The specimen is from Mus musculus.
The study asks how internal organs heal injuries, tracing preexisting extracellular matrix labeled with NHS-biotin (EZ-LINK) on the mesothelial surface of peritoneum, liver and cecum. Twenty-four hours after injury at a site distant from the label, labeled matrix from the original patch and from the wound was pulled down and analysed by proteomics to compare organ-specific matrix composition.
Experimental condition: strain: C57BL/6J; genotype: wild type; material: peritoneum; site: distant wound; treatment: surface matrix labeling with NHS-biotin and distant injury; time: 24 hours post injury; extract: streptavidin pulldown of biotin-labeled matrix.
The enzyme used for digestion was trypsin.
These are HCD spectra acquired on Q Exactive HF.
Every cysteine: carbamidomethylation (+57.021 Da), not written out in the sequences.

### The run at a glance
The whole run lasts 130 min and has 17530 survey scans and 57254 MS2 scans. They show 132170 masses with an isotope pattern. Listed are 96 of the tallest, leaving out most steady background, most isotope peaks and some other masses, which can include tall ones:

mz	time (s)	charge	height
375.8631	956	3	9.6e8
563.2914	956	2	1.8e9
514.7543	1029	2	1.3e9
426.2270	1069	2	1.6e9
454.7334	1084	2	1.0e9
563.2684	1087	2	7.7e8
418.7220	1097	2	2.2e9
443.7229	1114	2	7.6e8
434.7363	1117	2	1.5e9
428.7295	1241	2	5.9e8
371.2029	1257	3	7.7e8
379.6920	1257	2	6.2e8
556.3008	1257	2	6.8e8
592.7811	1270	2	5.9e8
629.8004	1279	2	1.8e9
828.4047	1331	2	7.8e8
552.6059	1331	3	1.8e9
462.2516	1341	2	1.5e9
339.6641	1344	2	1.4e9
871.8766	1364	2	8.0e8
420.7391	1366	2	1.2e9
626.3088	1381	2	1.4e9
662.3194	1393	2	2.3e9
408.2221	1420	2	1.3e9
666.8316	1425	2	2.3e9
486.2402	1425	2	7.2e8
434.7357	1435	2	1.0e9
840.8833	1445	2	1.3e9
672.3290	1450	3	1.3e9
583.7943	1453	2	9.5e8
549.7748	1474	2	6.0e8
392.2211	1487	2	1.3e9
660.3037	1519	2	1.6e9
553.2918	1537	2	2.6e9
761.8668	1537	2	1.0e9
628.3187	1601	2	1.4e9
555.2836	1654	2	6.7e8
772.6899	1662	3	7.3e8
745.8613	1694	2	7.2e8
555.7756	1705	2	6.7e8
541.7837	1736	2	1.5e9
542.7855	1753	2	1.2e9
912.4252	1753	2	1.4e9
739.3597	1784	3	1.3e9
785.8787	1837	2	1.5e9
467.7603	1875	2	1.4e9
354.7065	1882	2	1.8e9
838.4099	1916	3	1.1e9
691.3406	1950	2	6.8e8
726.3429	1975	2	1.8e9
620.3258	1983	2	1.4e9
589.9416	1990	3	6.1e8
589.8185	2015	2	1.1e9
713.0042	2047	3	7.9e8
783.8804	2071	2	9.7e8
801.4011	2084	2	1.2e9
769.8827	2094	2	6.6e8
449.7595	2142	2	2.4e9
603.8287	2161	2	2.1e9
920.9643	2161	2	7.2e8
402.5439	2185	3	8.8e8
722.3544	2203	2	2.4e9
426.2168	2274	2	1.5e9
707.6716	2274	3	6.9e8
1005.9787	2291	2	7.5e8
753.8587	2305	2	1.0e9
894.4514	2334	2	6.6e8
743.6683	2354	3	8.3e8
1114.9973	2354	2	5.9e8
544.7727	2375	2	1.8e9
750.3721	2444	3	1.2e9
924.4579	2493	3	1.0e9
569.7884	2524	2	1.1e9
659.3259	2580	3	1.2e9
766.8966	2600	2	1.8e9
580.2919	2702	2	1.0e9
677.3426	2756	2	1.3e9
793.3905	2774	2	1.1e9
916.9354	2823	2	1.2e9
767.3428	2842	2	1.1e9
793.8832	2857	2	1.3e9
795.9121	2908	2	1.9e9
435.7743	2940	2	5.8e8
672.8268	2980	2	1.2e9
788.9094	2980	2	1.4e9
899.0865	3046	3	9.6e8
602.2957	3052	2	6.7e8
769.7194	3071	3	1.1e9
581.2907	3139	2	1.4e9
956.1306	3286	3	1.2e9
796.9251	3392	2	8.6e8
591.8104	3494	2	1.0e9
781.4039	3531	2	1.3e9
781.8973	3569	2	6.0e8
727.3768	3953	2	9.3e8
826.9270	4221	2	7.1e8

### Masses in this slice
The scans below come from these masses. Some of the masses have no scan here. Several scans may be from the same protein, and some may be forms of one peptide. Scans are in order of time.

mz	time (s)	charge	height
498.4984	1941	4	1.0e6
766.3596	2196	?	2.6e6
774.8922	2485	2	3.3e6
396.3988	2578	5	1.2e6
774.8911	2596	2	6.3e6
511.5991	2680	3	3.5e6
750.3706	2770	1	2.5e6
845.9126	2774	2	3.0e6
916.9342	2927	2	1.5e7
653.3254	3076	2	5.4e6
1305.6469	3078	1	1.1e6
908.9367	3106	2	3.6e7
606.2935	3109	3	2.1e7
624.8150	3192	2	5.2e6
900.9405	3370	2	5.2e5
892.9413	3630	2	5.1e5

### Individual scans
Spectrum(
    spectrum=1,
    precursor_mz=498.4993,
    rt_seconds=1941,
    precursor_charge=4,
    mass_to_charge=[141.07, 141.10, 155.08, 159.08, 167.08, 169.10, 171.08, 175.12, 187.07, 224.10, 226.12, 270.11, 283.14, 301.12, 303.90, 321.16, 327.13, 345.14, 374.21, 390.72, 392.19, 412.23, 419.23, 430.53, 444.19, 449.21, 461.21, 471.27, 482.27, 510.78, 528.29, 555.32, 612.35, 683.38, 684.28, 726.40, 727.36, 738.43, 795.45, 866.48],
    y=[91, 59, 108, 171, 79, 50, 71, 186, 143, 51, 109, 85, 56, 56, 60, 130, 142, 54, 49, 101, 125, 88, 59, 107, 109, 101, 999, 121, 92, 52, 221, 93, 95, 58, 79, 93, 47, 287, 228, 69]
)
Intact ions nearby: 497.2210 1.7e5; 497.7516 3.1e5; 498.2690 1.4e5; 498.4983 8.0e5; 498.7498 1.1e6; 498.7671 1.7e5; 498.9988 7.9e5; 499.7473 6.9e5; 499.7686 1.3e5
What each peak is: y1 at 175.12 | internal-AGP at 226.12 | internal-GPAG at 283.14 | internal-GETG at 345.14 | y4 at 374.21 | y5 at 471.27 | y11²⁺ at 482.27 | y12²⁺ at 510.78 | y6 at 528.29 | y8 at 738.43 | y9 at 795.45 | y10 at 866.48
Shortlist:
#1 NGDRGETGP(+15.99)AGPAGPIGPAGAR (long shot)
Source protein: Collagen alpha-1(I) chain (Col1a1, P11087), if the peptide is right

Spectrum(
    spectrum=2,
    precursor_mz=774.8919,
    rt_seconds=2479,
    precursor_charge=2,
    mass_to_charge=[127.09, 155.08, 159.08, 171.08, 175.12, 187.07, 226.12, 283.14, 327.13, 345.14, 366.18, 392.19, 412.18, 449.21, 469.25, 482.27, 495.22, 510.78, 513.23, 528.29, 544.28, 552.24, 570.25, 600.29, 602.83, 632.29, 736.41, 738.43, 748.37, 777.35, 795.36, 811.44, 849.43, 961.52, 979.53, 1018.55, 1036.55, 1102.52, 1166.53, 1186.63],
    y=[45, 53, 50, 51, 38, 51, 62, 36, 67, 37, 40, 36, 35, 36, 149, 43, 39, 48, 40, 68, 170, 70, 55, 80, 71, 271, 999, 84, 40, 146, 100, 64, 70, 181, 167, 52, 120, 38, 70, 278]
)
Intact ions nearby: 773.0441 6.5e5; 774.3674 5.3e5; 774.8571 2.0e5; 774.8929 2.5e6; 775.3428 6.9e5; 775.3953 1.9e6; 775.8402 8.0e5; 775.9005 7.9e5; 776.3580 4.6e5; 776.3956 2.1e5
What each peak is: a2 at 159.08 | y1 at 175.12 | b2 at 187.07 | internal-GPA at 226.12 | internal-GPAG at 283.14 | b4-H2O at 327.13 | b4 at 345.14 | b6-H2O at 495.22 | b6 at 513.23 | y6 at 544.28 | b7-H2O at 552.24 | b7 at 570.25 | y14²⁺ at 602.83 | b10-H2O at 777.35 | b10 at 795.36 | y9 at 811.44 | y11 at 979.53 | y12 at 1036.55
Shortlist:
#1 GETGPAGPAGPIGP(+15.99)AGAR (long shot)
#2 GETGPAGPAGP(+15.99)IGPAGAR (long shot)
Positional isomers that this scan does not fully resolve.
Source protein: Collagen alpha-1(I) chain (Col1a1, P11087), if the peptide is right

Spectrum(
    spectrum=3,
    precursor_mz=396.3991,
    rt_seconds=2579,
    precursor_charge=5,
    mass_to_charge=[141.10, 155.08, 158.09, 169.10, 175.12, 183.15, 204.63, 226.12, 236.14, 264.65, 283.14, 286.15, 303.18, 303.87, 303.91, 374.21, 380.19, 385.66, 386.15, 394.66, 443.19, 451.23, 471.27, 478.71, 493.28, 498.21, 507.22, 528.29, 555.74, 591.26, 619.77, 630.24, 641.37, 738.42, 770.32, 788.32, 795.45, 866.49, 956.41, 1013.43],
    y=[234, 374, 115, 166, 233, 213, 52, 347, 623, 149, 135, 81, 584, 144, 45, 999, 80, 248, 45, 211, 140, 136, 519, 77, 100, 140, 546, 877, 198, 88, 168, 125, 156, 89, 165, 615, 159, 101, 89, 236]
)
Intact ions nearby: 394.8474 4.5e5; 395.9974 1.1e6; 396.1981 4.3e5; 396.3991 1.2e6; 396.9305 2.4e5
What each peak is: internal-PA-CO at 141.10 | internal-GP at 155.08 | y1-NH3 at 158.09 | internal-PA at 169.10 | y1 at 175.12 | internal-GPA at 226.12 | y5²⁺ at 236.14 | y6²⁺ at 264.65 | internal-GPAG at 283.14 | y3-NH3 at 286.15 | y3 at 303.18 | y4 at 374.21 | b8-H2O²⁺ at 385.66 | b8-NH3²⁺ at 386.15 | b8²⁺ at 394.66 | b9²⁺ at 443.19 | internal-PAGPAG at 451.23 | y5 at 471.27 | b10²⁺ at 478.71 | internal-PAGPIG at 493.28 | b11-H2O²⁺ at 498.21 | b11²⁺ at 507.22 | y6 at 528.29 | b12²⁺ at 555.74 | b13²⁺ at 591.26 | b14²⁺ at 619.77 | b6 at 630.24 | y7 at 641.37 | y8 at 738.42 | b8-H2O at 770.32 | b8 at 788.32 | y9 at 795.45 | y10 at 866.49 | b10 at 956.41 | b11 at 1013.43
Shortlist:
#1 N(+0.98)GDRGETGPAGPAGPIGPAGAR picked at isotope +2 (very likely)
Source protein: Collagen alpha-1(I) chain (Col1a1, P11087)

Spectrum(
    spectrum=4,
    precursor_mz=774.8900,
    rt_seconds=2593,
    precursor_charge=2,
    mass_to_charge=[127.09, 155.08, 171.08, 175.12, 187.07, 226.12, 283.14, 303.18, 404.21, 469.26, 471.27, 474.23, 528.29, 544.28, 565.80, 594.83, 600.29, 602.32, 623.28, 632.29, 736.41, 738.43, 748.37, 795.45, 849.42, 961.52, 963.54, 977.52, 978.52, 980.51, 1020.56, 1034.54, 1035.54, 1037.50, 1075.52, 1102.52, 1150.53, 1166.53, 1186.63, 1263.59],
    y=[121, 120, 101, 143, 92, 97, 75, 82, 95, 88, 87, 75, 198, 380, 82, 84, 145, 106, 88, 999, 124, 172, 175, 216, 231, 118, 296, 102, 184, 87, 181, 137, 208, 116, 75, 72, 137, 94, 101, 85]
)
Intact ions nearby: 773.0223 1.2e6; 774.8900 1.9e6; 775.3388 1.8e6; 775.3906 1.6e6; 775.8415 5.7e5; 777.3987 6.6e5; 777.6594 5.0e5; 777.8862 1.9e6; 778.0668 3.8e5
What each peak is: y1 at 175.12 | b2 at 187.07 | internal-AGP at 226.12 | internal-GPAG at 283.14 | y3 at 303.18 | y5 at 471.27 | y6 at 528.29 | y8 at 738.43 | y9 at 795.45 | y11 at 963.54 | y12 at 1020.56
Shortlist:
#1 GETGP(+15.99)AGPAGPIGPAGAR (toss-up)
Source protein: Collagen alpha-1(I) chain (Col1a1, P11087), if the peptide is right

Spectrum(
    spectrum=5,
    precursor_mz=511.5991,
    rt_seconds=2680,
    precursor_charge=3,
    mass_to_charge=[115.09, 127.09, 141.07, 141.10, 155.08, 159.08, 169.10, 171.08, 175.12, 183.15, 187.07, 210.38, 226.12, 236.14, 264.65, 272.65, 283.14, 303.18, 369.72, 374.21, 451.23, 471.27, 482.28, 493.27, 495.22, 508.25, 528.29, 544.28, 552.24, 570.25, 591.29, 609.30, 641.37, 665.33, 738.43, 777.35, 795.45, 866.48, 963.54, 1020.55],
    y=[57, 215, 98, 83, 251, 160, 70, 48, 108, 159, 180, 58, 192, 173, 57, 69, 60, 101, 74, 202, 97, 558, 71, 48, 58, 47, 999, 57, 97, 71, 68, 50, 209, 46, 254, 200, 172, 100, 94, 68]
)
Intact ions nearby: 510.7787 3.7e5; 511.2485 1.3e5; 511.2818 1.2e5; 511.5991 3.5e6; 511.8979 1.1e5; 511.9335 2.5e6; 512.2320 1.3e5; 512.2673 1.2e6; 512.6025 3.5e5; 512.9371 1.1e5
What each peak is: internal-GP-CO at 127.09 | internal-PA-CO at 141.10 | internal-GP at 155.08 | a2 at 159.08 | internal-PA at 169.10 | y1 at 175.12 | b2 at 187.07 | internal-GPA at 226.12 | y5²⁺ at 236.14 | y6²⁺ at 264.65 | internal-GPAG at 283.14 | y3 at 303.18 | y8²⁺ at 369.72 | y4 at 374.21 | internal-PAGPAG at 451.23 | y5 at 471.27 | y11²⁺ at 482.28 | b6-H2O at 495.22 | y6 at 528.29 | b7-H2O at 552.24 | b7 at 570.25 | y7 at 641.37 | y8 at 738.43 | b10-H2O at 777.35 | y9 at 795.45 | y10 at 866.48 | y11 at 963.54 | y12 at 1020.55
Shortlist:
#1 GETGPAGPAGPIGPAGAR (near certain)
Source protein: Collagen alpha-1(I) chain (Col1a1, P11087)

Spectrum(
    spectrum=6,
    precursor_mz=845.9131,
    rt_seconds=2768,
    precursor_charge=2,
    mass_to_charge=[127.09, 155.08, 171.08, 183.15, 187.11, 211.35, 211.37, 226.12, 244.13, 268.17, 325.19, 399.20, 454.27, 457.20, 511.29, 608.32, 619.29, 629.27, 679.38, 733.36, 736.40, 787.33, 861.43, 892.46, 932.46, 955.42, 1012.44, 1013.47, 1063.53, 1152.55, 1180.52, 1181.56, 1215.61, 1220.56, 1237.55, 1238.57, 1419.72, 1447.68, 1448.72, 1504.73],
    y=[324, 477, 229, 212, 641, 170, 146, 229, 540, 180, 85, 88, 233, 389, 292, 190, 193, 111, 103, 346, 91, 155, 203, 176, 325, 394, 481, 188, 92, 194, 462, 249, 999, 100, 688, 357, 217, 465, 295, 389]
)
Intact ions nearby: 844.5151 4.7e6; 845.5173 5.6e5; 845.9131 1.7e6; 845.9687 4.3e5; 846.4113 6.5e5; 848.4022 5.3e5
What each peak is: internal-GP-CO at 127.09 | internal-GP at 155.08 | y2 at 187.11 | y3-H2O at 226.12 | y3 at 244.13 | internal-GPI at 268.17 | internal-GPIG at 325.19 | y5 at 454.27 | y6 at 511.29 | b14²⁺ at 619.29 | b6 at 629.27 | y8 at 679.38 | y9 at 736.40 | b8 at 787.33 | b10 at 955.42 | b11 at 1012.44 | b13 at 1180.52 | b14 at 1237.55 | b16 at 1447.68 | b17 at 1504.73
Shortlist:
#1 NGDRGETGPAGPAGPIGPA (very likely)
Source protein: Collagen alpha-1(I) chain (Col1a1, P11087)

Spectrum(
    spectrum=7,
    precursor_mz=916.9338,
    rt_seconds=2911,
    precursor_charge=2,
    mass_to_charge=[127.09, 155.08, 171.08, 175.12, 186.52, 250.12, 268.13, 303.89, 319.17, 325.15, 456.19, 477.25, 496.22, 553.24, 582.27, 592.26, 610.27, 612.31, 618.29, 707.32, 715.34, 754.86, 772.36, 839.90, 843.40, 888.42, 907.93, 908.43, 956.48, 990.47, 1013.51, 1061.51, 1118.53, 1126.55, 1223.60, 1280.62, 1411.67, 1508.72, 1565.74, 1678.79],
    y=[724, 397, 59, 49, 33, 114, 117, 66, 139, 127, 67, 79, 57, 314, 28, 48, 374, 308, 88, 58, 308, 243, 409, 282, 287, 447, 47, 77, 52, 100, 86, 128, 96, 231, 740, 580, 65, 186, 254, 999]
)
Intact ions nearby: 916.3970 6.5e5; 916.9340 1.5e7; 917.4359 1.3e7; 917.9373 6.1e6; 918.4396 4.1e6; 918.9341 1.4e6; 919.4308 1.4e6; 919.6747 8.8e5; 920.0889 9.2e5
What each peak is: a2 at 127.09 | b2 at 155.08 | internal-P(+15.99)G at 171.08 | y1 at 175.12 | b3-H2O at 250.12 | b3 at 268.13 | y3 at 319.17 | b4 at 325.15 | internal-P(+15.99)GPMG at 456.19 | internal-PP(+15.99)GPM at 496.22 | b6 at 553.24 | a7 at 582.27 | b7-H2O at 592.26 | b7 at 610.27 | y13²⁺ at 612.31 | b8 at 707.32 | y7 at 715.34 | y16²⁺ at 754.86 | y8 at 772.36 | y18²⁺ at 839.90 | y9 at 843.40 | y19²⁺ at 888.42 | parent-H2O²⁺ at 907.93 | parent-H2O²⁺ 13C at 908.43 | y10 at 956.48 | b11 at 990.47 | b12 at 1061.51 | b13 at 1118.53 | y12 at 1126.55 | y13 at 1223.60 | y14 at 1280.62 | y15 at 1411.67 | y16 at 1508.72 | y17 at 1565.74 | y18 at 1678.79
Shortlist:
#1 GPP(+15.99)GPMGPP(+15.99)GLAGPP(+15.99)GESGR (likely)
Source protein: Collagen alpha-1(I) chain (Col1a1, P11087), if the peptide is right

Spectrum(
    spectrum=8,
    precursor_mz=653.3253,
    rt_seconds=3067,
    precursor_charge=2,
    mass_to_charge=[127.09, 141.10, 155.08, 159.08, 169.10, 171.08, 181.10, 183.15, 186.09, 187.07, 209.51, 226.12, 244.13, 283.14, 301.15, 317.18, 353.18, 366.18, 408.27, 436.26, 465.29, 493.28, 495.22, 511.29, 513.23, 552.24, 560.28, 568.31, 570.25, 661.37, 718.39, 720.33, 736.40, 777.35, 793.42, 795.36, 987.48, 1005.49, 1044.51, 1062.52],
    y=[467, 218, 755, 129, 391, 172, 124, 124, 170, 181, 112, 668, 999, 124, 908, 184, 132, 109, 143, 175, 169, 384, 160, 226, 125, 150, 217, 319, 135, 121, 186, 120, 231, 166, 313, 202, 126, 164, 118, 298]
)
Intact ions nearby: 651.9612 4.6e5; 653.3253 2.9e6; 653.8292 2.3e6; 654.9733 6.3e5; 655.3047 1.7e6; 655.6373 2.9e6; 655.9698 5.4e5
Compared with scan 5, the neutral mass is about 227.14 Da lighter. Recurring here: scan 5's b2 and b7. Shifted by that mass: scan 5's y5 to 244.13 (y3 here), y6 to 301.15 (y4 here), y8 to 511.29 (y6 here), y9 to 568.31 (y7 here), y11 to 736.40 (y9 here).
What each peak is: internal-GP-CO at 127.09 | internal-PA-CO at 141.10 | internal-GP at 155.08 | a2 at 159.08 | internal-PA at 169.10 | b2 at 187.07 | y3-H2O at 226.12 | y3 at 244.13 | y4-H2O at 283.14 | y4 at 301.15 | internal-PAGPI at 436.26 | internal-PAGPIG at 493.28 | b6-H2O at 495.22 | y6 at 511.29 | b6 at 513.23 | b7-H2O at 552.24 | y7 at 568.31 | b7 at 570.25 | b9-H2O at 720.33 | y9 at 736.40 | b10-H2O at 777.35 | y10 at 793.42 | b10 at 795.36 | b12-H2O at 987.48 | b12 at 1005.49 | b13-H2O at 1044.51 | b13 at 1062.52
Shortlist:
#1 GETGPAGPAGPIGPAG (very likely)
Source protein: Collagen alpha-1(I) chain (Col1a1, P11087)

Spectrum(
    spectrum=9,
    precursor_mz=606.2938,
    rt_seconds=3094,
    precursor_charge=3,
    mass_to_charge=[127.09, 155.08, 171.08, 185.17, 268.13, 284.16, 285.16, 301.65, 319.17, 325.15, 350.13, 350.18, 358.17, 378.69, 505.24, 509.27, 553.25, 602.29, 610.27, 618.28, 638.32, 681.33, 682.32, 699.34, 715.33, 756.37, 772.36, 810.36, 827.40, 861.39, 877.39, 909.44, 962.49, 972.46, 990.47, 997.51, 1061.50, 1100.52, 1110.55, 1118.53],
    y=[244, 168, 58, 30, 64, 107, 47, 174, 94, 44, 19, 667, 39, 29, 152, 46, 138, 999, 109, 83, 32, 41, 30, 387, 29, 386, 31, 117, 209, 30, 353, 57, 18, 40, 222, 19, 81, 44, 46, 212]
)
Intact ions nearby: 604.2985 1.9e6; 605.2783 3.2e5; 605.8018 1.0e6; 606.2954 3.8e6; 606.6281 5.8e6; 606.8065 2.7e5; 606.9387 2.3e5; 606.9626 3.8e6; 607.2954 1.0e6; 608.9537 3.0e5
What each peak is: a2 at 127.09 | b2 at 155.08 | internal-P(+15.99)G at 171.08 | b3 at 268.13 | internal-P(+15.99)GL at 284.16 | y6²⁺ at 301.65 | y3 at 319.17 | b4 at 325.15 | y7²⁺ at 350.18 | y8²⁺ at 378.69 | y5 at 505.24 | internal-PP(+15.99)GLAG at 509.27 | b6 at 553.25 | y6 at 602.29 | b7 at 610.27 | y7-H2O at 681.33 | y7-NH3 at 682.32 | y7 at 699.34 | y8 at 756.37 | y9 at 827.40 | b10 at 877.39 | b11-H2O at 972.46 | b11 at 990.47 | y11 at 997.51 | b13-H2O at 1100.52 | y12 at 1110.55 | b13 at 1118.53
Shortlist:
#1 GPP(+15.99)GPMGPP(+15.99)GLAGPPGESGR (very likely)
Source protein: Collagen alpha-1(I) chain (Col1a1, P11087)

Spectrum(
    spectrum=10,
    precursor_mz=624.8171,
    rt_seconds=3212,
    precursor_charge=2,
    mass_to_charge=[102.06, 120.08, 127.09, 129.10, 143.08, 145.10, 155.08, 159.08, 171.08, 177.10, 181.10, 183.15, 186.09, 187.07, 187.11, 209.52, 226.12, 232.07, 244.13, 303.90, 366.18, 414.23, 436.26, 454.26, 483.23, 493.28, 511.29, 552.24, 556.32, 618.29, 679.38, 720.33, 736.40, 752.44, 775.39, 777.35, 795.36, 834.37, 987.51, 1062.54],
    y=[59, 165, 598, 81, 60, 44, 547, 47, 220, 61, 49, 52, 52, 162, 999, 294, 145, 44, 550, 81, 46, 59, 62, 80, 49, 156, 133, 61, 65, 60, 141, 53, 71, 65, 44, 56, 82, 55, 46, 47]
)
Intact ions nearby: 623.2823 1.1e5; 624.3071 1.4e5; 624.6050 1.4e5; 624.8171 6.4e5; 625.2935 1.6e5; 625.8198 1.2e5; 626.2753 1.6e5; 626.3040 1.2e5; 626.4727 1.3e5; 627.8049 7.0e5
Relative to scan 8, this peptide measures about 57.02 Da lighter. The peaks in common include scan 8's b2 and b10. Moved by the same mass: scan 8's y3 to 187.11 (y2 here), y4 to 244.13 (y3 here), y6 to 454.26 (y5 here), y7 to 511.29 (y6 here), y9 to 679.38 (y8 here).
What each peak is: immonium E at 102.06 | internal-GP-CO at 127.09 | internal-GP at 155.08 | a2 at 159.08 | b2 at 187.07 | y2 at 187.11 | y3-H2O at 226.12 | y3 at 244.13 | internal-PAGPI at 436.26 | y5 at 454.26 | internal-PAGPIG at 493.28 | y6 at 511.29 | b7-H2O at 552.24 | y8 at 679.38 | b9-H2O at 720.33 | y9 at 736.40 | b10-H2O at 777.35 | b10 at 795.36 | b12-H2O at 987.51 | y13 at 1062.54
Shortlist:
#1 GETGPAGPAGPIGPA (near certain)
Source protein: Collagen alpha-1(I) chain (Col1a1, P11087)

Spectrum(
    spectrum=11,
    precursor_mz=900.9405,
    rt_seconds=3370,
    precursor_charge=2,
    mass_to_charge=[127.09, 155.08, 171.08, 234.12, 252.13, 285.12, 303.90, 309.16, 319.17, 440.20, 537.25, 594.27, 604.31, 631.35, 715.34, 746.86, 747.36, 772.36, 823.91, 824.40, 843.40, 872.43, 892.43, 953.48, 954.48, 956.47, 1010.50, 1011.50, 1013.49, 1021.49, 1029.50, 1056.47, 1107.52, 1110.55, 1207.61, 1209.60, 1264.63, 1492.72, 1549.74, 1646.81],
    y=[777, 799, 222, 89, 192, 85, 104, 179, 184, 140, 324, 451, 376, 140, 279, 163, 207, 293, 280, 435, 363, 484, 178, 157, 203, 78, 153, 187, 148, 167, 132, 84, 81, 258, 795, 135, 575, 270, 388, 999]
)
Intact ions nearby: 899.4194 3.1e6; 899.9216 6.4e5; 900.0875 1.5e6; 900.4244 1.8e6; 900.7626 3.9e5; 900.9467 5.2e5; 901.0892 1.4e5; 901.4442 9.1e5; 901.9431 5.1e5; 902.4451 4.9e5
Compared with scan 9, this peptide measures about 15.99 Da lighter. Shared peaks include that scan's b2, y3 and y12. Moved by the same mass: that scan's b3 to 252.13, b4 to 309.16, b6 to 537.25, b7 to 594.27.
What each peak is: a2 at 127.09 | b2 at 155.08 | internal-P(+15.99)G at 171.08 | b3-H2O at 234.12 | b3 at 252.13 | b4 at 309.16 | y3 at 319.17 | b6 at 537.25 | b7 at 594.27 | y13²⁺ at 604.31 | y7 at 715.34 | y16²⁺ at 746.86 | y16²⁺ 13C at 747.36 | y8 at 772.36 | y18²⁺ at 823.91 | y9 at 843.40 | y19²⁺ at 872.43 | parent-NH3²⁺ at 892.43 | y10 at 956.47 | b12-H2O at 1011.50 | y11 at 1013.49 | y12 at 1110.55 | y13 at 1207.61 | y14 at 1264.63 | y16 at 1492.72 | y17 at 1549.74 | y18 at 1646.81
Shortlist:
#1 GPPGPMGPPGLAGPP(+15.99)GESGR (likely)
Source protein: Collagen alpha-1(I) chain (Col1a1, P11087), if the peptide is right

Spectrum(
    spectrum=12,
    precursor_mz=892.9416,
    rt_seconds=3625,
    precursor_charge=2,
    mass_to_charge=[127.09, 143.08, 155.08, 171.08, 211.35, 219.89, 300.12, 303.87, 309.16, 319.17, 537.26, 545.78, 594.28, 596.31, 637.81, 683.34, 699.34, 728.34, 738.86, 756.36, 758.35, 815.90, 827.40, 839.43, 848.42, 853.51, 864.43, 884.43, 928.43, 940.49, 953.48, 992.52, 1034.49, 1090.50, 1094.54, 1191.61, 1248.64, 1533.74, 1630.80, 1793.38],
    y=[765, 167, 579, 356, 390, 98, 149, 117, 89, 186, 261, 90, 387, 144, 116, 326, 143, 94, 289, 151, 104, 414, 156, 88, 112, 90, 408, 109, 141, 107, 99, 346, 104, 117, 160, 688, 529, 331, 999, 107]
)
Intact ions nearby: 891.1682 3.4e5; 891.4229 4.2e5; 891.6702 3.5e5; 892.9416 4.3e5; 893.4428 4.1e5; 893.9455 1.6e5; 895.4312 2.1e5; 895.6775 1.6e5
Relative to scan 9, this peptide measures about 31.99 Da lighter. Recurring here: scan 9's b2, y3, y7, y8 and y9.
What each peak is: a2 at 127.09 | b2 at 155.08 | b4 at 309.16 | y3 at 319.17 | b6 at 537.26 | b7 at 594.28 | y13²⁺ at 596.31 | y7 at 699.34 | y16²⁺ at 738.86 | y8 at 756.36 | y18²⁺ at 815.90 | y9 at 827.40 | y19²⁺ at 864.43 | parent-NH3²⁺ at 884.43 | y10 at 940.49 | y12 at 1094.54 | y13 at 1191.61 | y14 at 1248.64 | y17 at 1533.74 | y18 at 1630.80
Shortlist:
#1 GPPGPMGPPGLAGPPGESGR (near certain)
Source protein: Collagen alpha-1(I) chain (Col1a1, P11087)

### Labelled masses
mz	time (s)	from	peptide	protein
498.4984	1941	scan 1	NGDRGETGP(+15.99)AGPAGPIGPAGAR (only a guess)	Col1a1, if the peptide is right
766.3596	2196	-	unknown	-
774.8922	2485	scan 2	GETGPAGPAGPIGP(+15.99)AGAR (only a guess)	Col1a1, if the peptide is right
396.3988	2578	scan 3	N(+0.98)GDRGETGPAGPAGPIGPAGAR picked at isotope +2	Col1a1
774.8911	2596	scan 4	GETGP(+15.99)AGPAGPIGPAGAR (uncertain)	Col1a1, if the peptide is right
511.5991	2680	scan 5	GETGPAGPAGPIGPAGAR	Col1a1
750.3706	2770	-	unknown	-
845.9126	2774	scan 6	NGDRGETGPAGPAGPIGPA	Col1a1
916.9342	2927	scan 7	GPP(+15.99)GPMGPP(+15.99)GLAGPP(+15.99)GESGR (uncertain)	Col1a1, if the peptide is right
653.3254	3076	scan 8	GETGPAGPAGPIGPAG	Col1a1
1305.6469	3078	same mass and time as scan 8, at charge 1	GETGPAGPAGPIGPAG	Col1a1
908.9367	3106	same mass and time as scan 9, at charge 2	GPP(+15.99)GPMGPP(+15.99)GLAGPPGESGR	Col1a1
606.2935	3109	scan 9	GPP(+15.99)GPMGPP(+15.99)GLAGPPGESGR	Col1a1
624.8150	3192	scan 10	GETGPAGPAGPIGPA	Col1a1
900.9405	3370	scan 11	GPPGPMGPPGLAGPP(+15.99)GESGR (uncertain)	Col1a1, if the peptide is right
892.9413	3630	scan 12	GPPGPMGPPGLAGPPGESGR	Col1a1

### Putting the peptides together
- Scans 3, 5, 6, 8, 9, 10 and 12: 6 peptides of Collagen alpha-1(I) chain (Col1a1, P11087). These scans cover residues 984-1003 and 1052-1073 of its 1453 residues. Scans 1, 2, 4, 7 and 11 may belong here too.